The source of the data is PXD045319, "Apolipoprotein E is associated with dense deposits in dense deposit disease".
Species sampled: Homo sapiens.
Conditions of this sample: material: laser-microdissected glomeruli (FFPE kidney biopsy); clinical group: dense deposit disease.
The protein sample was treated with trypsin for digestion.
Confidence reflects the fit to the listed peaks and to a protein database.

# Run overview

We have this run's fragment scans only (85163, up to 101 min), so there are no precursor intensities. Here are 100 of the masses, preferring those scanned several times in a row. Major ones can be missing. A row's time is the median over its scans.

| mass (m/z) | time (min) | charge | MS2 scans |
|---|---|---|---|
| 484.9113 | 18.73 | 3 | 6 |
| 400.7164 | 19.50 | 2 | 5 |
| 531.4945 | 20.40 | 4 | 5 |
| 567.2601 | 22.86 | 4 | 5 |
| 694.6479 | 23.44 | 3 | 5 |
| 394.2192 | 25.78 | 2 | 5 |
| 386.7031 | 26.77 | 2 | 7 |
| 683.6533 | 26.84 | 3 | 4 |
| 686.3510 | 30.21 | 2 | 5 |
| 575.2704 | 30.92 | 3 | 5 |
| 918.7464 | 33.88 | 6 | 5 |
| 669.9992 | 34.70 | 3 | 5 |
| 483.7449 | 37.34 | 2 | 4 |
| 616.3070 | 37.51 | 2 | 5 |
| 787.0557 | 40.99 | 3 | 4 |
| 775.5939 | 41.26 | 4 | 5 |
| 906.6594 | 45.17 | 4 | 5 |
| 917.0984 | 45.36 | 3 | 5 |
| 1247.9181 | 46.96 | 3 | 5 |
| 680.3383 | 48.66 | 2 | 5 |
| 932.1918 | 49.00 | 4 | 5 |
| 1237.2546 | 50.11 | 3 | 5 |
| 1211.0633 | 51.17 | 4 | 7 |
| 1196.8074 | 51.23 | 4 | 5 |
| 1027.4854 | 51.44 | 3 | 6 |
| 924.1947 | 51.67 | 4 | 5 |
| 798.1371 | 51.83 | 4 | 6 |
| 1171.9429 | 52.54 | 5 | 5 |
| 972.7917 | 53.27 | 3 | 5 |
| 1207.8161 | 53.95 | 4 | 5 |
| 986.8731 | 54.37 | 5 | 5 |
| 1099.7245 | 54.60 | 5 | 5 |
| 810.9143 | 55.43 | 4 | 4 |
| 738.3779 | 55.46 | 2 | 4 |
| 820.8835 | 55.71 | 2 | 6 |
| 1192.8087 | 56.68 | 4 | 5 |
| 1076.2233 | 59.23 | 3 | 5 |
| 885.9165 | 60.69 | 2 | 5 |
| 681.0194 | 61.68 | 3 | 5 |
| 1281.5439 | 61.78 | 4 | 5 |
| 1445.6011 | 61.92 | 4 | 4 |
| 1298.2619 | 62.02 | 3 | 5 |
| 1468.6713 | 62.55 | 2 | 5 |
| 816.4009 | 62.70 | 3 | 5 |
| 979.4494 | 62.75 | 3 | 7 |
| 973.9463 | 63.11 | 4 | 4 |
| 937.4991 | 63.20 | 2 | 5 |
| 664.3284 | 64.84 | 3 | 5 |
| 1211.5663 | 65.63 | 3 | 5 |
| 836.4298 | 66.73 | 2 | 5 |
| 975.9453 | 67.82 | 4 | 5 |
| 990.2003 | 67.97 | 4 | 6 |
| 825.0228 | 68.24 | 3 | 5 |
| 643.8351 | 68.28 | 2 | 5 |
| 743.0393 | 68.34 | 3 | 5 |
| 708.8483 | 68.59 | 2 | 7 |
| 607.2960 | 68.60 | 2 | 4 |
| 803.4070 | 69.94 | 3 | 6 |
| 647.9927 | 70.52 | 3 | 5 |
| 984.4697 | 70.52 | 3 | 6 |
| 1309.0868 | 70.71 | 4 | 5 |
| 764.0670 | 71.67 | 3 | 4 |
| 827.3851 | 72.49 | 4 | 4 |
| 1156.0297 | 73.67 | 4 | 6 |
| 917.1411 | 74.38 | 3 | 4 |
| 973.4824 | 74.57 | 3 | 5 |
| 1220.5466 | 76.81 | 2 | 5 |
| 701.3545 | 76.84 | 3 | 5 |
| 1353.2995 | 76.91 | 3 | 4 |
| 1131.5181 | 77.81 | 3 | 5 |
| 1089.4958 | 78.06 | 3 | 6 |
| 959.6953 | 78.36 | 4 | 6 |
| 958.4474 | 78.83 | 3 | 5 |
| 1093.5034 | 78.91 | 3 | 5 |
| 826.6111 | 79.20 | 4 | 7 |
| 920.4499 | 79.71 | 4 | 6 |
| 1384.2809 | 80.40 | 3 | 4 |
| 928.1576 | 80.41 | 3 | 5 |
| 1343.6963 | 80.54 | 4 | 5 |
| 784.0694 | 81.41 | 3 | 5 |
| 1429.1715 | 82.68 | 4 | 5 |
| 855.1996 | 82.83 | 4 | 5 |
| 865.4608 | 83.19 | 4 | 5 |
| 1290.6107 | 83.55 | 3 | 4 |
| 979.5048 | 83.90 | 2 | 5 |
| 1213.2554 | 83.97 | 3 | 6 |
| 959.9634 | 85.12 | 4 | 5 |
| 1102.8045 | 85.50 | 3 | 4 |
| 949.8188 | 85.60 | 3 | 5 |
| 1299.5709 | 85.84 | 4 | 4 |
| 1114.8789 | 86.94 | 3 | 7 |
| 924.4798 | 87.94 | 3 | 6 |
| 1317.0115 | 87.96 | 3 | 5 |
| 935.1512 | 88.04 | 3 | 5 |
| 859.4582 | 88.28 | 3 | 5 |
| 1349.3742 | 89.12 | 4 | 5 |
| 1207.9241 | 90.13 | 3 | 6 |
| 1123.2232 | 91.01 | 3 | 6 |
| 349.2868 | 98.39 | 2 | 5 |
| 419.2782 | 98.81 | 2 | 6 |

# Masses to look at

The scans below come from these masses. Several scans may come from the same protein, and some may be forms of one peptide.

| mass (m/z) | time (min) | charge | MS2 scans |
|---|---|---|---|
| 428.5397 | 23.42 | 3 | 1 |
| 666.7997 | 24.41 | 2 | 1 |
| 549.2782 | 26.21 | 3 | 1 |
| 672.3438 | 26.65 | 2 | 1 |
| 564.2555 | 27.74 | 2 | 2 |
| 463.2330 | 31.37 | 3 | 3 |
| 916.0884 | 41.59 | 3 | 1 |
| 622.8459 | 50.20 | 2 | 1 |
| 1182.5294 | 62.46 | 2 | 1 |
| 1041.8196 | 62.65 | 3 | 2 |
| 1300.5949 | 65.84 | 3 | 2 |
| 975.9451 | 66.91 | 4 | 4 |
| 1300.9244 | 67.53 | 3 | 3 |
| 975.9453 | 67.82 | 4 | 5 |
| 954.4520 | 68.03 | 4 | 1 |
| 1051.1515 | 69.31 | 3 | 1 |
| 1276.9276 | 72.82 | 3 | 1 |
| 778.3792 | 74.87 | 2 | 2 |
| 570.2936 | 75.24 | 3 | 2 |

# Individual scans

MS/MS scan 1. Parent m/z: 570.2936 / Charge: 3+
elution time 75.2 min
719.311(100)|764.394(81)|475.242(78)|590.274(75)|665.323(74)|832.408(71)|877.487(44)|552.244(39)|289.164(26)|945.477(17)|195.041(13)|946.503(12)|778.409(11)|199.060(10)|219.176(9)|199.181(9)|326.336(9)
Peptide: GDHELLVLLEDWGGR (prob. 99%)
Peak identities: 289.16 (y3+ +GGR), 475.24 (y4+ +W), 590.27 (y5+ +D), 719.31 (y6+ +E), 832.41 (y7+ +L), 945.48 (y8+ +L), 552.24 (b5+), 665.32 (b6+ +L), 764.39 (b7+ +V), 877.49 (b8+ +L)

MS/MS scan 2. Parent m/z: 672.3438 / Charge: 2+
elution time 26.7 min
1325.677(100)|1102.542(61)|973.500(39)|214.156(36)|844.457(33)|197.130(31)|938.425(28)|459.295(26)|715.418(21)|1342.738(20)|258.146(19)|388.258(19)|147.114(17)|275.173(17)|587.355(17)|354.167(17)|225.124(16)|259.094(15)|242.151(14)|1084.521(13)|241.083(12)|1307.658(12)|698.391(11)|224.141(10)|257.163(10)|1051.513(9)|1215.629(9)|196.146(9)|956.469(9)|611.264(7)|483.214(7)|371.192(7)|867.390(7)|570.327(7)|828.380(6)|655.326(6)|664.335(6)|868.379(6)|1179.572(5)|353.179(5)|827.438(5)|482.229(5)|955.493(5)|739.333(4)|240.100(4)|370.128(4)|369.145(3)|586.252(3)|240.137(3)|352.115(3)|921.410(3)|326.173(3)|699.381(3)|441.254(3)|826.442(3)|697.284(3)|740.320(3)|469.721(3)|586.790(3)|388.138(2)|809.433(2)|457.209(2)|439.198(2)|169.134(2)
Peptide: QLEEEQQALQK (prob. 99%)
Peak identities: 147.11 (y1+ +K), 275.17 (y2+ +Q), 388.26 (y3+ +L), 459.30 (y4+ +A), 587.36 (y5+ +Q), 715.42 (y6+ +Q), 844.46 (y7+ +E), 973.50 (y8+ +E), 1102.54 (y9+ +E), 1215.63 (y10+ +L), 242.15 (b2+ +QL), 371.19 (b3+ +E), 257.16 (y2-H2O+), 258.15 (y2-NH3+), 570.33 (y5-NH3+), 698.39 (y6-NH3+), 826.44 (y7-H2O+), 827.44 (y7-NH3+), 955.49 (y8-H2O+), 956.47 (y8-NH3+), 224.14 (b2-H2O+), 225.12 (b2-NH3+), 354.17 (b3-NH3+), 482.23 (b4-H2O+), 483.21 (b4-NH3+), 611.26 (b5-H2O+), 739.33 (b6-H2O+), 740.32 (b6-NH3+), 867.39 (b7-H2O+), 868.38 (b7-NH3+), 938.43 (b8-H2O+), 1051.51 (b9-H2O+), 1179.57 (b10-H2O+), 214.16 (a2+), 241.08 (EE-H2O internal), 259.09 (EE internal), 370.13 (EEE-H2O internal), 388.14 (EEE internal), 457.21 (EQQA internal)

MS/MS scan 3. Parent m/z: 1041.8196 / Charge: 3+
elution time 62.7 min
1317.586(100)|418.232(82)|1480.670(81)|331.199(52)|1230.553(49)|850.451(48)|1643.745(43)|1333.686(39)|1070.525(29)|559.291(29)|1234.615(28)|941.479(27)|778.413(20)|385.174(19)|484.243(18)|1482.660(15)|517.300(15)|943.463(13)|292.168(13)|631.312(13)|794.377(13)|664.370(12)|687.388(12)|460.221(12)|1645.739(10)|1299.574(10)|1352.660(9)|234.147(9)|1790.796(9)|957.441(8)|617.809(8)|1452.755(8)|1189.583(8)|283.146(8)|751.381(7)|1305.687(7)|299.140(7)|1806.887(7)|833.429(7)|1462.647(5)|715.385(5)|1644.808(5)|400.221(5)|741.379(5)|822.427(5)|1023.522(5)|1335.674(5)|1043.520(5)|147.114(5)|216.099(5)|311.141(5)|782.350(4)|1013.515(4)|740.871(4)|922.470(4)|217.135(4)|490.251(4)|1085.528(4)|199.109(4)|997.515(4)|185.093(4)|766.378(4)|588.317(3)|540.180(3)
Peptide: YKPFSQVPTGEVFYYSC[Carbamidomethyl]EYNFVSPSK (prob. 99%)
Peak identities: 147.11 (y1+ +K), 234.15 (y2+ +S), 331.20 (y3+ +P), 418.23 (y4+ +S), 517.30 (y5+ +V), 664.37 (y6+ +F), 778.41 (y7+ +N), 941.48 (y8+ +Y), 1070.53 (y9+ +E), 1230.55 (y10+ +C[Carbamidomethyl]), 1317.59 (y11+ +S), 1790.80 (y14+ +FYY), 292.17 (b2+ +YK), 751.38 (b6+), 850.45 (b7+ +V), 1234.62 (b11+), 617.81 (b11++), 1333.69 (b12+ +V), 1806.89 (b15+ +FYY), 400.22 (y4-H2O+), 1299.57 (y11-H2O+), 1462.65 (y12-H2O+), 833.43 (b7-NH3+), 1305.69 (a12+), 185.09 (SP internal), 199.11 (PT internal), 216.10 (SQ internal), 283.15 (FY-CO internal), 311.14 (FY internal), 385.17 (PTGE internal), 460.22 (PFSQ internal), 484.24 (PTGEV internal), 540.18 (YSC[Carbamidomethyl]E internal), 559.29 (PFSQV internal), 631.31 (PTGEVF internal)

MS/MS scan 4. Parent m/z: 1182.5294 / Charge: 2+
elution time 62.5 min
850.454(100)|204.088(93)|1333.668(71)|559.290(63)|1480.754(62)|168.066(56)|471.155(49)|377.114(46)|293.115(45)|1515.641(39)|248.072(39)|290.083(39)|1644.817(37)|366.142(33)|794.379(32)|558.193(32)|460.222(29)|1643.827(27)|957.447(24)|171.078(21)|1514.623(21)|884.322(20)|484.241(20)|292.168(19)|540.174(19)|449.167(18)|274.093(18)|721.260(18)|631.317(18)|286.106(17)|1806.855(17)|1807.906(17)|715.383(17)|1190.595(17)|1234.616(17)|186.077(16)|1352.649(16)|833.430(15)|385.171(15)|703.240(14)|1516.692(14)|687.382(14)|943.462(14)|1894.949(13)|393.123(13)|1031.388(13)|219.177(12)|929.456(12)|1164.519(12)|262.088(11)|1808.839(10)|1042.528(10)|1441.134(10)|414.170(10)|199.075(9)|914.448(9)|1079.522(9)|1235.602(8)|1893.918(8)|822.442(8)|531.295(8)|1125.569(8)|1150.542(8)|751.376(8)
Compared with scan 3, the neutral mass is about 759.39 Da lighter. The peaks in common include scan 3's b2+, b6+, b7+, b11+, b12+ and b15+. Moved by the same mass: that scan's y10+ to 471.16 (y3+ here), y11+ to 558.19 (y4+ here), y14+ to 1031.39 (y7+ here).
Peptide: YKPFSQVPTGEVFYYSC[Carbamidomethyl]EY (prob. 99%)
Peak identities: 471.16 (y3+ +C[Carbamidomethyl]EY), 558.19 (y4+ +S), 721.26 (y5+ +Y), 884.32 (y6+ +Y), 1031.39 (y7+ +F), 1514.62 (y12+), 292.17 (b2+ +YK), 751.38 (b6+), 850.45 (b7+ +V), 1234.62 (b11+), 1333.67 (b12+ +V), 1480.75 (b13+ +F), 1643.83 (b14+ +Y), 1806.86 (b15+ +Y), 1893.92 (b16+ +S), 293.12 (y2-H2O+), 540.17 (y4-H2O+), 703.24 (y5-H2O+), 833.43 (b7-NH3+), 377.11 (SC[Carbamidomethyl]E internal), 385.17 (PTGE internal), 414.17 (YYS internal), 460.22 (PFSQ internal), 484.24 (PTGEV internal), 559.29 (PFSQV internal), 631.32 (PTGEVF internal), 1644.82 (b14+ isotope)

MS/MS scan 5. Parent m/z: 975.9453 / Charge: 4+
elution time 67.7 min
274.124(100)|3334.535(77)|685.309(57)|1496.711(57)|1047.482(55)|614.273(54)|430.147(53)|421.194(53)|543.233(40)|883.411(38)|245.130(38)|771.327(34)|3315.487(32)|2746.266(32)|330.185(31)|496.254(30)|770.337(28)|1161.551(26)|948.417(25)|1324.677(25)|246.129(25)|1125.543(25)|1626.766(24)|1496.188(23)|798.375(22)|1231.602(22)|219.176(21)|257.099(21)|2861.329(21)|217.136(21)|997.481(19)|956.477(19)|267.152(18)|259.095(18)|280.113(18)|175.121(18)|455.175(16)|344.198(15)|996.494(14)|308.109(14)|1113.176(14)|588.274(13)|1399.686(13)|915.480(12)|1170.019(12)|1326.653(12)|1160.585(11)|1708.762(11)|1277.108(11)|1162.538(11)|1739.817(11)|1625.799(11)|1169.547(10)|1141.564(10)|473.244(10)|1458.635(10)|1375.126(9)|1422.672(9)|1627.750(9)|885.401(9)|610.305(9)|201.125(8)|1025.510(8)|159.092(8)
Peptide: LC[Carbamidomethyl]FFPFVENGHSESSGQ[Deamidated]THLEGDTVQIIC[Carbamidomethyl]NTGYR (prob. 40%) / LC[Carbamidomethyl]FFPFVEN[Deamidated]GHSESSGQTHLEGDTVQIIC[Carbamidomethyl]NTGYR (prob. 25%) / LC[Carbamidomethyl]FFPFVENGHSESSGQTHLEGDTVQ[Deamidated]IIC[Carbamidomethyl]NTGYR (prob. 10%) / something else (prob. 25%)
Same sequence; the site is what is uncertain.
Peak identities, taking the likeliest candidate: 175.12 (y1+ +R), 496.25 (y4+ +TGY), 610.31 (y5+ +N), 770.34 (y6+ +C[Carbamidomethyl]), 883.41 (y7+ +I), 996.49 (y8+ +I), 1324.68 (y11+ +TVQ), 1496.71 (y13+ +GD), 1625.80 (y14+ +E), 1125.54 (y20++), 1277.11 (y23++ +SES), 2861.33 (y26+ +NGH), 274.12 (b2+ +LC[Carbamidomethyl]), 421.19 (b3+ +F), 1169.55 (b31+++), 1422.67 (y12-NH3+), 3315.49 (y30-H2O+), 246.13 (a2+), 344.20 (PFV internal), 473.24 (PFVE internal)

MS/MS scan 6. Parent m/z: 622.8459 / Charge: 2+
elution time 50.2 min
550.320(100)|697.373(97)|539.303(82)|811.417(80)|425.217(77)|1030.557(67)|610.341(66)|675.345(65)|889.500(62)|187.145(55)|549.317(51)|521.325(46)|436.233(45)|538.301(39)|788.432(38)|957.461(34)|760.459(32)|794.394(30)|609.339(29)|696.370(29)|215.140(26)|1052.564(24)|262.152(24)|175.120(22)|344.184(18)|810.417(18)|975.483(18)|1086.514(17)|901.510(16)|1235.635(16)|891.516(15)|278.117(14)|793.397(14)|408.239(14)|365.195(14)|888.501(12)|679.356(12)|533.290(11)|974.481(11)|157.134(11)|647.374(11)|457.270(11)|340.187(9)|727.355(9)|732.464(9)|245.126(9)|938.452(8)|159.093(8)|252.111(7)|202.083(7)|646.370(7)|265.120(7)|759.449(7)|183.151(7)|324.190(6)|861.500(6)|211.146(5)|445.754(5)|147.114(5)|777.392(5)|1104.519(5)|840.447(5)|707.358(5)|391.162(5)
Peptide: TIELLGQEVSR (prob. 99%)
Peak identities: 175.12 (y1+ +R), 262.15 (y2+ +S), 675.35 (y6+), 788.43 (y7+ +L), 901.51 (y8+ +L), 1030.56 (y9+ +E), 215.14 (b2+ +TI), 344.18 (b3+ +E), 457.27 (b4+ +L), 245.13 (y2-NH3+), 1052.56 (b10-H2O+), 187.15 (a2+)

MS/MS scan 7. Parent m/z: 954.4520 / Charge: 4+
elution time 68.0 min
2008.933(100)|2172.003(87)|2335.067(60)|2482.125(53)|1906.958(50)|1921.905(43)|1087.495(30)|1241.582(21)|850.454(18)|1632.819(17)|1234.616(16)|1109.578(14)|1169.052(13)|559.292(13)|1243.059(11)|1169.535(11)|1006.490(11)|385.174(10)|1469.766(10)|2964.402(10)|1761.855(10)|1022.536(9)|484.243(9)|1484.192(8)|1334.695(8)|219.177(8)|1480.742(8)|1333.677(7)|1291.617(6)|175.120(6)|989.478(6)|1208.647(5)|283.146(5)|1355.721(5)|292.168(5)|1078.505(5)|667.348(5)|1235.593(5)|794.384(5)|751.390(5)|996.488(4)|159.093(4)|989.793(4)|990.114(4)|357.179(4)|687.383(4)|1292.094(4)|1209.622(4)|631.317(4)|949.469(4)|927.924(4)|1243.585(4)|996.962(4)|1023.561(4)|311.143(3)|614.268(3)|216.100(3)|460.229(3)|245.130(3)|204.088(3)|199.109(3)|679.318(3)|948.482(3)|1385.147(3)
Compared with scan 3, the neutral mass is about 691.34 Da heavier. Shared peaks include scan 3's b2+, b6+, b7+, b11+ and b12+. Moved by the same mass: scan 3's y3+ to 1022.54 (y8+ here), y4+ to 1109.58 (y9+ here), y5+ to 1208.65 (y10+ here), y6+ to 1355.72 (y11+ here), y7+ to 1469.77 (y12+ here).
Peptide: YKPFSQVPTGEVFYYSC[Carbamidomethyl]EYNFVSPSK[Methyl]SFWTR (prob. 85%) / something else (prob. 15%)
Peak identities: 175.12 (y1+ +R), 1022.54 (y8+), 1109.58 (y9+ +S), 1208.65 (y10+ +V), 1355.72 (y11+ +F), 1469.77 (y12+ +N), 1632.82 (y13+ +Y), 1761.86 (y14+ +E), 1921.91 (y15+ +C[Carbamidomethyl]), 2008.93 (y16+ +S), 2172.00 (y17+ +Y), 2335.07 (y18+ +Y), 2482.13 (y19+ +F), 1241.58 (y19++), 292.17 (b2+ +YK), 751.39 (b6+), 850.45 (b7+ +V), 1234.62 (b11+), 1333.68 (b12+ +V), 667.35 (b12++), 1480.74 (b13+ +F), 679.32 (y5-NH3+), 199.11 (PT internal), 216.10 (SQ internal), 245.13 (PF internal), 283.15 (FY-CO internal), 311.14 (FY internal), 385.17 (PTGE internal), 484.24 (PTGEV internal), 559.29 (PFSQV internal), 631.32 (PTGEVF internal), 159.09 (immonium W)

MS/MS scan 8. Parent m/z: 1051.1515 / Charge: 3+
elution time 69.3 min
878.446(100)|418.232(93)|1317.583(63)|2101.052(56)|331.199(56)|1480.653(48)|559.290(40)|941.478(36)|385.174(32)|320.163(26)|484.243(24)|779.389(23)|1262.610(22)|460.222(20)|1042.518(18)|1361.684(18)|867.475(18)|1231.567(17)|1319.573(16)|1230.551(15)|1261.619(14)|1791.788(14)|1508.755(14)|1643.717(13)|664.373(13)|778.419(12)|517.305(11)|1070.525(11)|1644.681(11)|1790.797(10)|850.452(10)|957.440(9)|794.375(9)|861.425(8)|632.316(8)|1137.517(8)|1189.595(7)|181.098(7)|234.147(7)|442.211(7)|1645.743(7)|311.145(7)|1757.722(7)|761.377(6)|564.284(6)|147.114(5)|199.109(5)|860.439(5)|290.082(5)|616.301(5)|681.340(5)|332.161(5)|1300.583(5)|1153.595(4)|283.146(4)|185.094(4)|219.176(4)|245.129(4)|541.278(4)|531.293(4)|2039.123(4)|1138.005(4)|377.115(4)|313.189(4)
Compared with scan 3, the neutral mass is about 28.00 Da heavier. The peaks in common include scan 3's y5+, y6+, y7+, y8+, y9+, y10+, y11+ and y14+. Shifted by that mass: scan 3's b2+ to 320.16, b6+ to 779.39, b7+ to 878.45, b11+ to 1262.61, b12+ to 1361.68.
Peptide: YK[Formyl]PFSQVPTGEVFYYSC[Carbamidomethyl]EYNFVSPSK (prob. 75%) / [Formyl]-YKPFSQVPTGEVFYYSC[Carbamidomethyl]EYNFVSPSK (prob. 15%)
Same sequence; the site is what is uncertain.
Peak identities, taking the likeliest candidate: 147.11 (y1+ +K), 234.15 (y2+ +S), 331.20 (y3+ +P), 418.23 (y4+ +S), 517.31 (y5+ +V), 664.37 (y6+ +F), 778.42 (y7+ +N), 941.48 (y8+ +Y), 1070.53 (y9+ +E), 1230.55 (y10+ +C[Carbamidomethyl]), 1317.58 (y11+ +S), 1480.65 (y12+ +Y), 1643.72 (y13+ +Y), 1790.80 (y14+ +F), 1137.52 (y19++), 320.16 (b2+ +YK[Formyl]), 564.28 (b4+ +PF), 779.39 (b6+ +SQ), 878.45 (b7+ +V), 1262.61 (b11+), 1361.68 (b12+ +V), 681.34 (b12++), 1508.76 (b13+ +F), 313.19 (y3-H2O+), 761.38 (b6-H2O+), 860.44 (b7-H2O+), 861.43 (b7-NH3+), 850.45 (a7+), 181.10 (PT-H2O internal), 185.09 (SP internal), 199.11 (PT internal), 245.13 (PF internal), 290.08 (C[Carbamidomethyl]E internal), 332.16 (PFS internal), 377.12 (SC[Carbamidomethyl]E internal), 385.17 (PTGE internal), 460.22 (PFSQ internal), 484.24 (PTGEV internal), 559.29 (PFSQV internal), 1791.79 (y14+ isotope)

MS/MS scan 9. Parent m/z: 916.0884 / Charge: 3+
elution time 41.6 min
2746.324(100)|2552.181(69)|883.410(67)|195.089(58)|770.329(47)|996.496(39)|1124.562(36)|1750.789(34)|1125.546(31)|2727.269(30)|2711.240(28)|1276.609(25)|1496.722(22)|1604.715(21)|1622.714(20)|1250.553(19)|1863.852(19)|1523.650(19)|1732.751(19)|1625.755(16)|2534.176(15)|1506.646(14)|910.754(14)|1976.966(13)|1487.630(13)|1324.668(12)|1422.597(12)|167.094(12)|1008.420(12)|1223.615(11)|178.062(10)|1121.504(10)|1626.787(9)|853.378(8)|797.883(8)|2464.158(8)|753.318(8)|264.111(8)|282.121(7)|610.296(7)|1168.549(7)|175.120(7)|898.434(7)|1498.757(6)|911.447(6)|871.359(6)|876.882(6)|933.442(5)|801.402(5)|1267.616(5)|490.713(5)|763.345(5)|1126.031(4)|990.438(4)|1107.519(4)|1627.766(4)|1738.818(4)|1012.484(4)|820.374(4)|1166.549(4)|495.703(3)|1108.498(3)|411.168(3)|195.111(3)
Peptide: GHSESSGQTHLEGDTVQIIC[Carbamidomethyl]NTGYR (prob. 99%)
Peak identities: 175.12 (y1+ +R), 610.30 (y5+), 770.33 (y6+ +C[Carbamidomethyl]), 883.41 (y7+ +I), 996.50 (y8+ +I), 1124.56 (y9+ +Q), 1223.62 (y10+ +V), 1324.67 (y11+ +T), 1496.72 (y13+ +GD), 1625.76 (y14+ +E), 1168.55 (y21++), 2552.18 (y23+ +SE), 1276.61 (y23++), 195.09 (b2+ +GH), 282.12 (b3+ +S), 411.17 (b4+ +E), 871.36 (b9+), 1008.42 (b10+ +H), 1121.50 (b11+ +L), 1250.55 (b12+ +E), 1422.60 (b14+ +GD), 1523.65 (b15+ +T), 1622.71 (b16+ +V), 1750.79 (b17+ +Q), 1863.85 (b18+ +I), 1976.97 (b19+ +I), 1126.03 (b21++ +C[Carbamidomethyl]N), 1107.52 (y9-NH3+), 2534.18 (y23-H2O+), 264.11 (b3-H2O+), 495.70 (b10-H2O++), 1506.65 (b15-NH3+), 753.32 (b15-H2O++), 1604.72 (b16-H2O+), 1732.75 (b17-H2O+), 167.09 (a2+)

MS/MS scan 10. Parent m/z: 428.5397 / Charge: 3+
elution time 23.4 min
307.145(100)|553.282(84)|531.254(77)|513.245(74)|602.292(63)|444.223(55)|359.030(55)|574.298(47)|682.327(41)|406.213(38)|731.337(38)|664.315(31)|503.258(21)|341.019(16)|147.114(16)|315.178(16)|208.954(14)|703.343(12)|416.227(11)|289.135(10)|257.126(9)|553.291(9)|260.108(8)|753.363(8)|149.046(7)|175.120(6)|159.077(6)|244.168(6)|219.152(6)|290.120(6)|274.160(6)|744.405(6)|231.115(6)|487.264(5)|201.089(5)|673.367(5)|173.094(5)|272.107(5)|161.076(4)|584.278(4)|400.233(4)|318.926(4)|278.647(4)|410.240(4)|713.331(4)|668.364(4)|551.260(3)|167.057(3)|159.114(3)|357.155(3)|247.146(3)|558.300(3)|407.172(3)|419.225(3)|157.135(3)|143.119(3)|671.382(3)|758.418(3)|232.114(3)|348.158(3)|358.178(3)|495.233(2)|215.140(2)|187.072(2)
Peptide: RTGESAEFVC[Carbamidomethyl]K (prob. 99%)
Peak identities: 147.11 (y1+ +K), 307.15 (y2+ +C[Carbamidomethyl]), 406.21 (y3+ +V), 553.28 (y4+ +F), 682.33 (y5+ +E), 753.36 (y6+ +A), 315.18 (b3+ +RTG), 444.22 (b4+ +E), 531.25 (b5+ +S), 602.29 (b6+ +A), 731.34 (b7+ +E), 289.14 (y2-H2O+), 290.12 (y2-NH3+), 664.32 (y5-H2O+), 513.25 (b5-H2O+), 257.13 (b5-H2O++), 584.28 (b6-H2O+), 713.33 (b7-H2O+), 416.23 (a4+), 503.26 (a5+), 574.30 (a6+), 703.34 (a7+), 159.08 (TG internal), 173.09 (AE-CO internal), 187.07 (GE internal), 201.09 (AE internal), 219.15 (FV-CO internal), 232.11 (VC[Carbamidomethyl]-CO internal), 247.15 (FV internal), 260.11 (VC[Carbamidomethyl] internal), 348.16 (AEF internal)

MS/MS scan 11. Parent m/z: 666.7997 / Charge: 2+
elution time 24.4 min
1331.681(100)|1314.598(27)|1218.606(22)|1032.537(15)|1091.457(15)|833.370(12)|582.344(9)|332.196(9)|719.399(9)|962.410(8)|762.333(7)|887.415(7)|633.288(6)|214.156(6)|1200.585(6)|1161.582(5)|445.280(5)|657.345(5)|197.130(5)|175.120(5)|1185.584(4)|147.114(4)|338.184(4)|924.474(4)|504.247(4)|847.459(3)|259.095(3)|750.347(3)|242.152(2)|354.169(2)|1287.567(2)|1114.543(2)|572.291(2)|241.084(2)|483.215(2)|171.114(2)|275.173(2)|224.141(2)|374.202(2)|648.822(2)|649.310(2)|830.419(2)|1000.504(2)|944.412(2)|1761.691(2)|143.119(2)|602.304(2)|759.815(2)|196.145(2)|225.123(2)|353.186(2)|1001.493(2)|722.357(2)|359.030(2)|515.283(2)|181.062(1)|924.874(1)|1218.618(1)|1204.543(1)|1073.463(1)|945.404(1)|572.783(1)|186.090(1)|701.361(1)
Peptide: QLEEAEEEAT[Formyl]R (prob. 85%) / something else (prob. 15%)
Peak identities: 175.12 (y1+ +R), 504.25 (y4+ +EAT[Formyl]), 633.29 (y5+ +E), 762.33 (y6+ +E), 833.37 (y7+ +A), 962.41 (y8+ +E), 1091.46 (y9+ +E), 1204.54 (y10+ +L), 242.15 (b2+ +QL), 944.41 (y8-H2O+), 224.14 (b2-H2O+), 225.12 (b2-NH3+), 353.19 (b3-H2O+), 354.17 (b3-NH3+), 483.22 (b4-NH3+), 214.16 (a2+)

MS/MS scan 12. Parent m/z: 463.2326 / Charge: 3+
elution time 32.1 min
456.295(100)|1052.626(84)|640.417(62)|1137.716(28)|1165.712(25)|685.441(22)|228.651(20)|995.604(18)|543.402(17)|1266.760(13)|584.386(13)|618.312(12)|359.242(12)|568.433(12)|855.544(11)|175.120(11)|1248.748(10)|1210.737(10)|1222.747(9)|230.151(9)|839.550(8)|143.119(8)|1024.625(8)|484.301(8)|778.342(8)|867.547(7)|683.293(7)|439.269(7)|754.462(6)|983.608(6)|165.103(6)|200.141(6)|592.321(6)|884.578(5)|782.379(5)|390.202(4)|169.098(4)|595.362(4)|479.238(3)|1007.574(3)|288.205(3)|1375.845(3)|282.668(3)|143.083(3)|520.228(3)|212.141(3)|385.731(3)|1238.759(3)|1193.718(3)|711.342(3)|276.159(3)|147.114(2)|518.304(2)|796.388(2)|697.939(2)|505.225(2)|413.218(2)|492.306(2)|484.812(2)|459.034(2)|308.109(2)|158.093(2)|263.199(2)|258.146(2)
Peptide: [Carbamidomethyl]-INHGILYDEEK (prob. 30%) / INH[Carbamidomethyl]GILYDEEK (prob. 5%) / something else (prob. 65%)
Same sequence; the site is what is uncertain.
Peak identities, taking the likeliest candidate: 147.11 (y1+ +K), 276.16 (y2+ +E), 520.23 (y4+ +DE), 683.29 (y5+ +Y), 796.39 (y6+ +L), 479.24 (b4+), 592.32 (b5+ +I), 258.15 (y2-H2O+), 143.12 (a1+)

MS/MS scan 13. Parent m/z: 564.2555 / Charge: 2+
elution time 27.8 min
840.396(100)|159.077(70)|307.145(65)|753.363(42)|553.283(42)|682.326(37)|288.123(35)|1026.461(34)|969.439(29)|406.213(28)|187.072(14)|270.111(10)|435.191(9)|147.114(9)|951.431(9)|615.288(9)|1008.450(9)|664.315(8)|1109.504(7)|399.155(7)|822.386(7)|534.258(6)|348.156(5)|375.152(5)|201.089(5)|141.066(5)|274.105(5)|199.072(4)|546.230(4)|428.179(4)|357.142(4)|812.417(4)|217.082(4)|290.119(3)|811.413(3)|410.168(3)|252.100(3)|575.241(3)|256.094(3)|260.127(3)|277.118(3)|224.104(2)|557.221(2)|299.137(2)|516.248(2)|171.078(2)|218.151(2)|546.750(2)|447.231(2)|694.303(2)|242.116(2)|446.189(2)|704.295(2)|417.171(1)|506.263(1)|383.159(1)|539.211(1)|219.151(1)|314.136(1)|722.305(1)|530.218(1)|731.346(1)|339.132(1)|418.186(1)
Against scan 10, this peptide measures about 156.10 Da lighter. The peaks in common include that scan's y1+, y2+, y3+, y4+, y5+ and y6+. Moved by the same mass: scan 10's b3+ to 159.08 (b2+ here), b4+ to 288.12 (b3+ here), b5+ to 375.15 (b4+ here), b6+ to 446.19 (b5+ here).
Peptide: TGESAEFVC[Carbamidomethyl]K (prob. 99%)
Peak identities: 147.11 (y1+ +K), 307.15 (y2+ +C[Carbamidomethyl]), 406.21 (y3+ +V), 553.28 (y4+ +F), 682.33 (y5+ +E), 753.36 (y6+ +A), 840.40 (y7+ +S), 969.44 (y8+ +E), 1026.46 (y9+ +G), 159.08 (b2+ +TG), 288.12 (b3+ +E), 375.15 (b4+ +S), 446.19 (b5+ +A), 722.31 (b7+ +EF), 290.12 (y2-NH3+), 664.32 (y5-H2O+), 822.39 (y7-H2O+), 951.43 (y8-H2O+), 1008.45 (y9-H2O+), 141.07 (b2-H2O+), 270.11 (b3-H2O+), 357.14 (b4-H2O+), 428.18 (b5-H2O+), 557.22 (b6-H2O+), 704.30 (b7-H2O+), 260.13 (a3+), 694.30 (a7+), 187.07 (GE internal), 199.07 (ES-H2O internal), 201.09 (AE internal), 217.08 (ES internal), 256.09 (GES-H2O internal), 274.11 (GES internal), 277.12 (EF internal), 348.16 (AEF internal), 435.19 (SAEF internal)

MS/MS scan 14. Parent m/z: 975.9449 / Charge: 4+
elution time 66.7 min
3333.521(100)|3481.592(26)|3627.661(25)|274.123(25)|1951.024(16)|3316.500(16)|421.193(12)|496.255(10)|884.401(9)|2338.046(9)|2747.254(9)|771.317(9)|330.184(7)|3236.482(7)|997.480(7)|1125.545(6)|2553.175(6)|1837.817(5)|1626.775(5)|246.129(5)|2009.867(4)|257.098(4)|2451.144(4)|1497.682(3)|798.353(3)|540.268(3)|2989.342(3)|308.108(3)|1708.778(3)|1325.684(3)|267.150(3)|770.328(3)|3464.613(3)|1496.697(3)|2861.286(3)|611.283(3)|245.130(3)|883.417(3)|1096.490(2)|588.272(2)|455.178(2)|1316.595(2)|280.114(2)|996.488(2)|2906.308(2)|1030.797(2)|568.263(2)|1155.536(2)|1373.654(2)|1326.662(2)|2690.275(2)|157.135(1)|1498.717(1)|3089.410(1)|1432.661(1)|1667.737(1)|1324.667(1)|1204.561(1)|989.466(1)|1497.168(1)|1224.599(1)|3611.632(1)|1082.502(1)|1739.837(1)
Peptide: LC[Carbamidomethyl]FFPFVENGHSESSGQTHLEGDTVQIIC[Carbamidomethyl]N[Deamidated]TGYR (prob. 99%)
Peak identities: 496.26 (y4+), 611.28 (y5+ +N[Deamidated]), 771.32 (y6+ +C[Carbamidomethyl]), 884.40 (y7+ +I), 997.48 (y8+ +I), 1125.55 (y9+ +Q), 1224.60 (y10+ +V), 1739.84 (y15+), 989.47 (y17++ +TH), 2553.18 (y23+), 2747.25 (y25+ +GH), 2861.29 (y26+ +N), 3089.41 (y28+ +VE), 3236.48 (y29+ +F), 3333.52 (y30+ +P), 3627.66 (y32+ +FF), 274.12 (b2+ +LC[Carbamidomethyl]), 421.19 (b3+ +F), 568.26 (b4+ +F), 3316.50 (y30-NH3+), 246.13 (a2+), 540.27 (a4+), 245.13 (FP internal), 280.11 (C[Carbamidomethyl]F-CO internal), 308.11 (C[Carbamidomethyl]F internal), 455.18 (C[Carbamidomethyl]FF internal)

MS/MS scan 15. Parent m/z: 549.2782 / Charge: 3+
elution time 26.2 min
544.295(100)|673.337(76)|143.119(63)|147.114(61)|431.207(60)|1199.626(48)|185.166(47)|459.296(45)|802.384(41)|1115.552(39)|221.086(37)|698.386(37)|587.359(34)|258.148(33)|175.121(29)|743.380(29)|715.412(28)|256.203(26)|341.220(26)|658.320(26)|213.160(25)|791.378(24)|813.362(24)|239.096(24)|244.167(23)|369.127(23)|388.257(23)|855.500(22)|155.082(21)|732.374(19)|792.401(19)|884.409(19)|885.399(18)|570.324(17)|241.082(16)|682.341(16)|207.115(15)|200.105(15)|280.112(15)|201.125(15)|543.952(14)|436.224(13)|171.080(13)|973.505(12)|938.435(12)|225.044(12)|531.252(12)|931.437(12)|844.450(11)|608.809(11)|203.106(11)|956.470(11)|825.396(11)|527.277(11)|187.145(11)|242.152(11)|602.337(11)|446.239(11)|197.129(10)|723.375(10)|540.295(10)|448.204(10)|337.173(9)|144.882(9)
Compared with scan 2, the neutral mass is about 302.14 Da heavier. The peaks in common include that scan's y1+, y3+, y4+, y5+, y6+, y7+ and y8+. Shifted by that mass: that scan's b2+ to 544.30 (b4+ here), b3+ to 673.34 (b5+ here).
Peptide: C[Carbamidomethyl]K[Methyl]QLEEEQQALQK (prob. 85%) / something else (prob. 15%)
Peak identities: 147.11 (y1+ +K), 388.26 (y3+ +LQ), 459.30 (y4+ +A), 587.36 (y5+ +Q), 715.41 (y6+ +Q), 844.45 (y7+ +E), 973.51 (y8+ +E), 431.21 (b3+ +C[Carbamidomethyl]K[Methyl]Q), 544.30 (b4+ +L), 673.34 (b5+ +E), 337.17 (b5++), 802.38 (b6+ +E), 931.44 (b7+ +E), 258.15 (y2-NH3+), 570.32 (y5-NH3+), 698.39 (y6-NH3+), 956.47 (y8-NH3+), 527.28 (b4-NH3+)

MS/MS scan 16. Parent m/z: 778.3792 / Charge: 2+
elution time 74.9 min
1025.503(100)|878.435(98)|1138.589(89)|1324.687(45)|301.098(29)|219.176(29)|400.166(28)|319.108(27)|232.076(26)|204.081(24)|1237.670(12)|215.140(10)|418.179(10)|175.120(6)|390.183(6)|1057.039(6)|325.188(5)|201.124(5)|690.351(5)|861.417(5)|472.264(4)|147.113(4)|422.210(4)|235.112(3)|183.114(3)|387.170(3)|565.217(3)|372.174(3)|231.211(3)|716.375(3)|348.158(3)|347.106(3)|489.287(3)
Peptide: C[Carbamidomethyl]ASVIFPAWYWR (prob. 99%)
Peak identities: 175.12 (y1+ +R), 878.44 (y6+), 1025.50 (y7+ +F), 1138.59 (y8+ +I), 1237.67 (y9+ +V), 1324.69 (y10+ +S), 232.08 (b2+ +C[Carbamidomethyl]A), 319.11 (b3+ +S), 418.18 (b4+ +V), 861.42 (y6-NH3+), 301.10 (b3-H2O+), 400.17 (b4-H2O+), 204.08 (a2+), 390.18 (a4+)

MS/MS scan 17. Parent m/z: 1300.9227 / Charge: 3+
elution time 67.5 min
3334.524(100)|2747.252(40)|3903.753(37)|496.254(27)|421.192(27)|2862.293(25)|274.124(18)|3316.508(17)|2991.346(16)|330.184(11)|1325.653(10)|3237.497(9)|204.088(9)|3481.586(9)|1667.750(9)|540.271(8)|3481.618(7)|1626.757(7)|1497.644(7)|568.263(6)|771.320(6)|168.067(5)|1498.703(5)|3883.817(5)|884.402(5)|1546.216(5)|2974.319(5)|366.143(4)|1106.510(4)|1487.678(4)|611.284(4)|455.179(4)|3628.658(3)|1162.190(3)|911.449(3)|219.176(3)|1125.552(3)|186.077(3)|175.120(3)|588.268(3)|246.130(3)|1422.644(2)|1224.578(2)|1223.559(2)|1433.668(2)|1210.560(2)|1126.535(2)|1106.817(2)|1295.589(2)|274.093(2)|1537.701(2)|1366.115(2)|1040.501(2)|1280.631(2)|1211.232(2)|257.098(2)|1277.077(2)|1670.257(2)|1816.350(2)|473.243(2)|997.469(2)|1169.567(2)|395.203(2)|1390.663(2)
Same neutral mass as scan 14, at another charge. Shared peaks include scan 14's b4+, y4+, y5+, y6+, y7+, y8+, y9+ and y25+.
Peptide: LC[Carbamidomethyl]FFPFVENGHSESSGQTHLEGDTVQIIC[Carbamidomethyl]N[Deamidated]TGYR (prob. 99%)
Peak identities: 175.12 (y1+ +R), 395.20 (y3+ +GY), 496.25 (y4+ +T), 611.28 (y5+ +N[Deamidated]), 771.32 (y6+ +C[Carbamidomethyl]), 884.40 (y7+ +I), 997.47 (y8+ +I), 1125.55 (y9+ +Q), 1325.65 (y11+ +TV), 1626.76 (y14+ +EGD), 1277.08 (y23++), 2747.25 (y25+ +GH), 274.12 (b2+ +LC[Carbamidomethyl]), 421.19 (b3+ +F), 568.26 (b4+ +F), 911.45 (b7+ +PFV), 1040.50 (b8+ +E), 1224.58 (y22-H2O++), 1422.64 (y26-NH3++), 3316.51 (y30-NH3+), 246.13 (a2+), 540.27 (a4+), 455.18 (C[Carbamidomethyl]FF internal), 473.24 (PFVE internal)

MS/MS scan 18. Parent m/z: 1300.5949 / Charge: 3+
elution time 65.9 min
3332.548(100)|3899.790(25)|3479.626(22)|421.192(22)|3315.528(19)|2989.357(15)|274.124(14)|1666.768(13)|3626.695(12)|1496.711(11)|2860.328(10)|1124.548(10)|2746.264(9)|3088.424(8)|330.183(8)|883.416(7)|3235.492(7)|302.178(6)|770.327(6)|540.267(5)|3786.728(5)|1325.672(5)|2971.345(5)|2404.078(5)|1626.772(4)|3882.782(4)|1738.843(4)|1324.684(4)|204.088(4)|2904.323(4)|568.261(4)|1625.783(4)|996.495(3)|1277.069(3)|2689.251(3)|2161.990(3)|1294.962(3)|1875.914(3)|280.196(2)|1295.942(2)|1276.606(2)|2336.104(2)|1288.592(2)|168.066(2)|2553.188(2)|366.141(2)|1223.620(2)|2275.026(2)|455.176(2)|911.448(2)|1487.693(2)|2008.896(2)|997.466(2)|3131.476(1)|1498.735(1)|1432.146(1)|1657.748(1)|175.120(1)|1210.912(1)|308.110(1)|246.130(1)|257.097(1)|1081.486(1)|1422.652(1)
Relative to scan 17, the neutral mass is about 0.98 Da lighter. The peaks in common include that scan's b2+, b3+, b4+, b7+ and y1+. Shifted by that mass: scan 17's y6+ to 770.33, y7+ to 883.42, y8+ to 996.50, y9+ to 1124.55, y11+ to 1324.68.
Peptide: LC[Carbamidomethyl]FFPFVENGHSESSGQTHLEGDTVQIIC[Carbamidomethyl]NTGYR (prob. 99%)
Peak identities: 175.12 (y1+ +R), 770.33 (y6+), 883.42 (y7+ +I), 996.50 (y8+ +I), 1124.55 (y9+ +Q), 1223.62 (y10+ +V), 1324.68 (y11+ +T), 1496.71 (y13+ +GD), 1625.78 (y14+ +E), 1738.84 (y15+ +L), 1875.91 (y16+ +H), 2336.10 (y21+), 1276.61 (y23++ +SE), 2689.25 (y24+ +H), 2746.26 (y25+ +G), 2860.33 (y26+ +N), 2989.36 (y27+ +E), 3088.42 (y28+ +V), 3235.49 (y29+ +F), 3332.55 (y30+ +P), 1666.77 (y30++), 3479.63 (y31+ +F), 3626.70 (y32+ +F), 3786.73 (y33+ +C[Carbamidomethyl]), 274.12 (b2+ +LC[Carbamidomethyl]), 421.19 (b3+ +F), 568.26 (b4+ +F), 911.45 (b7+ +PFV), 2161.99 (b19+), 1081.49 (b19++), 2275.03 (b20+ +L), 2404.08 (b21+ +E), 1288.59 (b23++ +GD), 2904.32 (b26+ +TVQ), 1422.65 (y12-NH3+), 2971.35 (y27-H2O+), 3315.53 (y30-NH3+), 1657.75 (y30-H2O++), 246.13 (a2+), 540.27 (a4+), 3899.79 (p+), 308.11 (C[Carbamidomethyl]F internal), 455.18 (C[Carbamidomethyl]FF internal)

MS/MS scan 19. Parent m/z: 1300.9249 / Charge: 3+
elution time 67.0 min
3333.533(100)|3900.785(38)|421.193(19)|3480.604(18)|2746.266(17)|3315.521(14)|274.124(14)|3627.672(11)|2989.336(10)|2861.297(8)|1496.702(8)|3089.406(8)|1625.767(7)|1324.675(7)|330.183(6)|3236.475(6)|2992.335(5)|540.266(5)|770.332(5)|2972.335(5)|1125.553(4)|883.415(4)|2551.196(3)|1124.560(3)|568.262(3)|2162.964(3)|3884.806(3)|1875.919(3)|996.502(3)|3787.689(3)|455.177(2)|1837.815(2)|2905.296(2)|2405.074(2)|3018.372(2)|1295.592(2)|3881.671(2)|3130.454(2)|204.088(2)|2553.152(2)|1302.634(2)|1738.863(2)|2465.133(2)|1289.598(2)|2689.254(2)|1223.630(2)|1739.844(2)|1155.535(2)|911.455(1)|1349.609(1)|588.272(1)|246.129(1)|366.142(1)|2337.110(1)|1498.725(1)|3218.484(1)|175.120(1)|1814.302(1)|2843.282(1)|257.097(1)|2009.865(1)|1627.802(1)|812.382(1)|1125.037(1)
Same neutral mass as scan 14, at another charge and at about the same time. A modification may sit on another residue here, which would move the fragments between the two sites. Shared peaks include scan 14's b2+, b3+, b4+, y26+, y28+, y29+, y30+ and y32+.
Peptide: LC[Carbamidomethyl]FFPFVEN[Deamidated]GHSESSGQTHLEGDTVQIIC[Carbamidomethyl]NTGYR (prob. 98%)
Peak identities: 175.12 (y1+ +R), 770.33 (y6+), 883.42 (y7+ +I), 996.50 (y8+ +I), 1124.56 (y9+ +Q), 1223.63 (y10+ +V), 1324.68 (y11+ +T), 1625.77 (y14+ +EGD), 1738.86 (y15+ +L), 1875.92 (y16+ +H), 1125.04 (y20++), 2465.13 (y22+ +ES), 2689.25 (y24+ +HS), 2746.27 (y25+ +G), 2861.30 (y26+ +N[Deamidated]), 3089.41 (y28+ +VE), 3236.48 (y29+ +F), 3333.53 (y30+ +P), 3480.60 (y31+ +F), 3627.67 (y32+ +F), 3787.69 (y33+ +C[Carbamidomethyl]), 274.12 (b2+ +LC[Carbamidomethyl]), 421.19 (b3+ +F), 568.26 (b4+ +F), 812.38 (b6+ +PF), 911.46 (b7+ +V), 1155.54 (b9+ +EN[Deamidated]), 1349.61 (b11+ +GH), 2405.07 (b21+), 2905.30 (b26+), 3018.37 (b27+ +I), 2843.28 (y26-H2O+), 2972.34 (y27-H2O+), 3218.48 (y29-H2O+), 3315.52 (y30-H2O+), 246.13 (a2+), 540.27 (a4+), 3900.79 (p+), 455.18 (C[Carbamidomethyl]FF internal), 588.27 (PFVEN[Deamidated] internal)

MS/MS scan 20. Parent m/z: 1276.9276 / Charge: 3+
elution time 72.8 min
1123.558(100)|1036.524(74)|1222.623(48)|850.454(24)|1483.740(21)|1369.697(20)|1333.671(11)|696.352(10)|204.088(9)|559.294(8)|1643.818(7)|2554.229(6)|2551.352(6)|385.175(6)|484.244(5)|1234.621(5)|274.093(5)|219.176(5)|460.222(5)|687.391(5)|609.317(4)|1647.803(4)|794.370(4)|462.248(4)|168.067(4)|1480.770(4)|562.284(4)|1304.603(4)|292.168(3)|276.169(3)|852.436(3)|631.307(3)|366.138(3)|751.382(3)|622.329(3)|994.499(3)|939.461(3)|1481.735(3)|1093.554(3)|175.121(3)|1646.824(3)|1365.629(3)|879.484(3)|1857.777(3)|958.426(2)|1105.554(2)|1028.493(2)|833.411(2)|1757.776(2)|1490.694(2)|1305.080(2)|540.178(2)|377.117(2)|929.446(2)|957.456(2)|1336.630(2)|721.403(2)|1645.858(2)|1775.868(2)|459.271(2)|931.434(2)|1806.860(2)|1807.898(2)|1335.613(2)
Relative to scan 7, this peptide measures about 13.98 Da heavier. The peaks in common include that scan's b2+, b6+, b7+, b11+, b12+, b13+ and y1+. Shifted by that mass: that scan's y8+ to 1036.52, y9+ to 1123.56, y10+ to 1222.62, y11+ to 1369.70, y12+ to 1483.74.
Peptide: YKPFSQVPTGEVFYYSC[Carbamidomethyl]EYNFVSPSK[Formyl]SFWTR (prob. 90%)
Peak identities: 175.12 (y1+ +R), 276.17 (y2+ +T), 462.25 (y3+ +W), 609.32 (y4+ +F), 696.35 (y5+ +S), 852.44 (y6+ +K[Formyl]), 939.46 (y7+ +S), 1036.52 (y8+ +P), 1123.56 (y9+ +S), 562.28 (y9++), 1222.62 (y10+ +V), 1369.70 (y11+ +F), 1483.74 (y12+ +N), 1646.82 (y13+ +Y), 1775.87 (y14+ +E), 292.17 (b2+ +YK), 751.38 (b6+), 850.45 (b7+ +V), 1105.55 (b10+ +PTG), 1234.62 (b11+ +E), 1333.67 (b12+ +V), 1480.77 (b13+ +F), 1643.82 (b14+ +Y), 1806.86 (b15+ +Y), 833.41 (b7-NH3+), 377.12 (SC[Carbamidomethyl]E internal), 385.18 (PTGE internal), 460.22 (PFSQ internal), 484.24 (PTGEV internal), 540.18 (YSC[Carbamidomethyl]E internal), 559.29 (PFSQV internal)

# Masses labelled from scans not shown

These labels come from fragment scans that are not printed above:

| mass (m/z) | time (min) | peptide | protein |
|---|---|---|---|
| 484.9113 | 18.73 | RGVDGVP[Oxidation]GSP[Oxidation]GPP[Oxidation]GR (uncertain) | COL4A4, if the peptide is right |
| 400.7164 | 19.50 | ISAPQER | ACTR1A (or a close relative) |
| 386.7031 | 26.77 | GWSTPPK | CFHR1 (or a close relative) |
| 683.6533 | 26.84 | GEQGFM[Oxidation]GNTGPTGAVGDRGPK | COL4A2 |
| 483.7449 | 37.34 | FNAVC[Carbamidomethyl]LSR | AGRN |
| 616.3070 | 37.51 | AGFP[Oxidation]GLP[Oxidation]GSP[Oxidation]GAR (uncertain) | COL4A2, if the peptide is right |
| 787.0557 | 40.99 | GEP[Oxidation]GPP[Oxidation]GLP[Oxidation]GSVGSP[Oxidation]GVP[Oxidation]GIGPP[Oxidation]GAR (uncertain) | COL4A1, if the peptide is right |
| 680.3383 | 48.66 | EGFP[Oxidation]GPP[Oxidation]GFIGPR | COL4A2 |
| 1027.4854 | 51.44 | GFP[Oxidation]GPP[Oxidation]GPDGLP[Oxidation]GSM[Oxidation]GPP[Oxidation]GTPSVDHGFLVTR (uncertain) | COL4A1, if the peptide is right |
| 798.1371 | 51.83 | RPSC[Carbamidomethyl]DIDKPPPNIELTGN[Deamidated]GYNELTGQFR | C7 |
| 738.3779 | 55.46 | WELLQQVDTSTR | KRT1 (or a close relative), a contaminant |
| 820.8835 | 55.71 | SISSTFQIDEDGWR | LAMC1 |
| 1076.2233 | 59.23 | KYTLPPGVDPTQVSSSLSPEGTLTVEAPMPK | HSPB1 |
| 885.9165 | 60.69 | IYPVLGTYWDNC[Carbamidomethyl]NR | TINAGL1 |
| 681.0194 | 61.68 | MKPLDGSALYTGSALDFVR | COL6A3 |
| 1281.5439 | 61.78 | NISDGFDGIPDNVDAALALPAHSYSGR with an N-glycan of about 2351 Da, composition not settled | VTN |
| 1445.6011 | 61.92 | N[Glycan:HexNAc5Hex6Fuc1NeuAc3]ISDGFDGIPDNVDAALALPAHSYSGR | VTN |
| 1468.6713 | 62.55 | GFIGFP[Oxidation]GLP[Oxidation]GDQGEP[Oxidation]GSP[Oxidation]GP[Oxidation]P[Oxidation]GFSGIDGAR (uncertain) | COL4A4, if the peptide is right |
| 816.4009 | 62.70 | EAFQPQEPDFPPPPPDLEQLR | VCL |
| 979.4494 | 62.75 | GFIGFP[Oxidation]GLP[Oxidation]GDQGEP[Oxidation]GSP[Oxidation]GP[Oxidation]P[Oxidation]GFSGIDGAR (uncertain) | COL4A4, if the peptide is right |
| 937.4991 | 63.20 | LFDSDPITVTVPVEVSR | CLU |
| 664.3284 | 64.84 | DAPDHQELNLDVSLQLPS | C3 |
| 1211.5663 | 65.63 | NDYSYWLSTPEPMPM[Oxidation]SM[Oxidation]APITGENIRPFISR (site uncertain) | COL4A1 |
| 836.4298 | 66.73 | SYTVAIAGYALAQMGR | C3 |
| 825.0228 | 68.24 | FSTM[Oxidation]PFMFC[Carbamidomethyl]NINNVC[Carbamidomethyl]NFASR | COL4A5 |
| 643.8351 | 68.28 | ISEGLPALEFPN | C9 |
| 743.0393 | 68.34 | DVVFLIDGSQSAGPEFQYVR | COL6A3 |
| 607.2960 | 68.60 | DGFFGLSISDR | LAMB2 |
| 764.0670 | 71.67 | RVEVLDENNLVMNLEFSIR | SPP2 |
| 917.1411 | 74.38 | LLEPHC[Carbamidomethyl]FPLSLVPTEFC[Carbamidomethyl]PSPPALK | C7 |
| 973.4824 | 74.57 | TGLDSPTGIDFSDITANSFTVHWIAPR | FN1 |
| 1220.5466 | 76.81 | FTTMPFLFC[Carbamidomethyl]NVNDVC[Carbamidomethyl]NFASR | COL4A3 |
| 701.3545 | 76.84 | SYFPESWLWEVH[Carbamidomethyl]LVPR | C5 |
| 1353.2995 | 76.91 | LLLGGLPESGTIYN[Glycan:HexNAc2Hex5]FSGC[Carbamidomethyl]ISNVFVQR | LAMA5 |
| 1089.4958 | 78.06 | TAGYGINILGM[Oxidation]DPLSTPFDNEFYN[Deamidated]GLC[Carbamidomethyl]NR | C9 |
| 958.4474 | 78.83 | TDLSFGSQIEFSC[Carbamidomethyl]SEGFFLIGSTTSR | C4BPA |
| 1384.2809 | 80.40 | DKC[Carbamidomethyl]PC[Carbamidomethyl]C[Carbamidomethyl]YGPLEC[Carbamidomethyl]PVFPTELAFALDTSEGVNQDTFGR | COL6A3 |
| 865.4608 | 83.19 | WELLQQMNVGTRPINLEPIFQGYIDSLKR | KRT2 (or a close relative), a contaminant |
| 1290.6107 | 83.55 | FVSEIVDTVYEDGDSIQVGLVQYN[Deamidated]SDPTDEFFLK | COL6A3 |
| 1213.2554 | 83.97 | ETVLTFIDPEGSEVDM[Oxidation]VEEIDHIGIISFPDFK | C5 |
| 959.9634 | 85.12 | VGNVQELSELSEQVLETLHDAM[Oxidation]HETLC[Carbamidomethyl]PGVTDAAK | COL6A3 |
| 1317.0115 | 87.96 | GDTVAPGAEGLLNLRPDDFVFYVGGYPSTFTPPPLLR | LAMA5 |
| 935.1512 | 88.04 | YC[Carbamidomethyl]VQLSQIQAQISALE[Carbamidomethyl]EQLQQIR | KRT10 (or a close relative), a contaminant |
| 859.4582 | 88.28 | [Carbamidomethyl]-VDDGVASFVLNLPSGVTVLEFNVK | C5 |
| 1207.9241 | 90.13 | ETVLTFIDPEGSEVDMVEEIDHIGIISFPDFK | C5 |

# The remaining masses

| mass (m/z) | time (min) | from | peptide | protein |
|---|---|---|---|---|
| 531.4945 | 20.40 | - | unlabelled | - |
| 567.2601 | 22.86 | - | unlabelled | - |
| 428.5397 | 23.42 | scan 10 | RTGESAEFVC[Carbamidomethyl]K | CFHR1 |
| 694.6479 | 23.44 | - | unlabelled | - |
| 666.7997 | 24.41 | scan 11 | QLEEAEEEAT[Formyl]R | MYH10 |
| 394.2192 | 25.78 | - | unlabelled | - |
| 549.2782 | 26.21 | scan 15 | C[Carbamidomethyl]K[Methyl]QLEEEQQALQK | TPM2 |
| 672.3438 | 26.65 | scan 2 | QLEEEQQALQK | TPM2 |
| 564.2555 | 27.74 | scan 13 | TGESAEFVC[Carbamidomethyl]K | CFHR1 |
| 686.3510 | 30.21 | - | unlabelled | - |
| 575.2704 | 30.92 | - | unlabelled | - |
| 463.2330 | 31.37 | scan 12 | [Carbamidomethyl]-INHGILYDEEK (only a guess) | CFHR1 (or a close relative), if the peptide is right |
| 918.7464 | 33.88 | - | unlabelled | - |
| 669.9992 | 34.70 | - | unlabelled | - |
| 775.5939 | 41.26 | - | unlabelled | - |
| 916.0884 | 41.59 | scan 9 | GHSESSGQTHLEGDTVQIIC[Carbamidomethyl]NTGYR | CFHR1 (or a close relative) |
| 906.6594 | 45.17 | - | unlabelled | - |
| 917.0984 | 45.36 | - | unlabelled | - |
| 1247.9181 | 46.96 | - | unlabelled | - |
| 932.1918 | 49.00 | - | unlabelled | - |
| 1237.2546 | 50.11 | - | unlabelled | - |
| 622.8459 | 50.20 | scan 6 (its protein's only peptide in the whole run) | TIELLGQEVSR | ANGPTL8 (rests on one peptide) |
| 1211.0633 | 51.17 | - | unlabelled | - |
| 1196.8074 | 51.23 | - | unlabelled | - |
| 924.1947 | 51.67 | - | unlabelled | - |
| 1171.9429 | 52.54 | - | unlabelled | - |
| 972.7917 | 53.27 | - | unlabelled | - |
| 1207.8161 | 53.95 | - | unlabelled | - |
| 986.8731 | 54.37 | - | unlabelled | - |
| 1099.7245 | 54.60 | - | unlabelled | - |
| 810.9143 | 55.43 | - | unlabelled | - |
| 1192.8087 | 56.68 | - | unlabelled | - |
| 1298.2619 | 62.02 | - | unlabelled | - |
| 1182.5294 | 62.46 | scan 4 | YKPFSQVPTGEVFYYSC[Carbamidomethyl]EY | CFHR1 (or a close relative) |
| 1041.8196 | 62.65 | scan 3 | YKPFSQVPTGEVFYYSC[Carbamidomethyl]EYNFVSPSK | CFHR1 (or a close relative) |
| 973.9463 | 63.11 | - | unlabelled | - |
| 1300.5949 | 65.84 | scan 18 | LC[Carbamidomethyl]FFPFVENGHSESSGQTHLEGDTVQIIC[Carbamidomethyl]NTGYR | CFHR1 (or a close relative) |
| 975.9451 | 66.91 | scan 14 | LC[Carbamidomethyl]FFPFVENGHSESSGQTHLEGDTVQIIC[Carbamidomethyl]N[Deamidated]TGYR | CFHR1 (or a close relative) |
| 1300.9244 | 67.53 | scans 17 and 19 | LC[Carbamidomethyl]FFPFVENGHSESSGQTHLEGDTVQIIC[Carbamidomethyl]N[Deamidated]TGYR | CFHR1 (or a close relative) |
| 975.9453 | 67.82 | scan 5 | LC[Carbamidomethyl]FFPFVENGHSESSGQ[Deamidated]THLEGDTVQIIC[Carbamidomethyl]NTGYR (only a guess) | CFHR1 (or a close relative), if the peptide is right |
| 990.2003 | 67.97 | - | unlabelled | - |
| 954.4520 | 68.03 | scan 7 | YKPFSQVPTGEVFYYSC[Carbamidomethyl]EYNFVSPSK[Methyl]SFWTR | CFHR1 (or a close relative) |
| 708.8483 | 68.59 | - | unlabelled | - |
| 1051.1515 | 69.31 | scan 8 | YK[Formyl]PFSQVPTGEVFYYSC[Carbamidomethyl]EYNFVSPSK (site uncertain) | CFHR1 (or a close relative) |
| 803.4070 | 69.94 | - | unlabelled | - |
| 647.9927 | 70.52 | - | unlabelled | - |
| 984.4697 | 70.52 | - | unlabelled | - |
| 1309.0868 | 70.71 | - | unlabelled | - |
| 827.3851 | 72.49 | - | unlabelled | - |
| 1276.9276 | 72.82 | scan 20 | YKPFSQVPTGEVFYYSC[Carbamidomethyl]EYNFVSPSK[Formyl]SFWTR | CFHR1 (or a close relative) |
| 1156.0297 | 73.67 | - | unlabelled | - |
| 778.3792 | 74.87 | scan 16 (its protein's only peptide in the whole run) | C[Carbamidomethyl]ASVIFPAWYWR | MRGPRF (rests on one peptide) |
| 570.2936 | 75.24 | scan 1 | GDHELLVLLEDWGGR | ANGPTL6 |
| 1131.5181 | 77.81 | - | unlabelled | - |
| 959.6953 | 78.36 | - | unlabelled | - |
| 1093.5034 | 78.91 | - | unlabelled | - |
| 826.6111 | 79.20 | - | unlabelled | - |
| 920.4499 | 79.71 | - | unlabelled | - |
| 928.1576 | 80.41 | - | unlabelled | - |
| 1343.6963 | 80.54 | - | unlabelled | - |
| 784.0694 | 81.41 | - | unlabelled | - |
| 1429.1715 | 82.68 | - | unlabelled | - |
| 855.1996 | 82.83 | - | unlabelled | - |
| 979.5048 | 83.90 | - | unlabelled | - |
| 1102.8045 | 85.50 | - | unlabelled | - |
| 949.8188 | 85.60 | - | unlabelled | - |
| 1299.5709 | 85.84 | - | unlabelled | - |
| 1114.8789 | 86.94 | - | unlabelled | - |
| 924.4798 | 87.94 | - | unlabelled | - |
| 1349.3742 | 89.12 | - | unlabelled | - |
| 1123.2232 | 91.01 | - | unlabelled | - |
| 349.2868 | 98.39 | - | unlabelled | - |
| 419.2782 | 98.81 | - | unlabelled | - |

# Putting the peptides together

- Scans 2 and 15: 2 peptides of Tropomyosin beta chain (TPM2, P07951). These scans cover residues 36-48 of its 284 residues.
- Scans 3, 4, 7, 8, 9, 10, 13, 14, 17, 18, 19 and 20: 7 peptides of Complement factor H-related protein 1 (CFHR1, Q03591). These scans cover residues 39-69, 86-119 and 291-301 of its 330 residues. 5 of the peptides could also come from a close relative. Scans 5 and 12 may belong here too.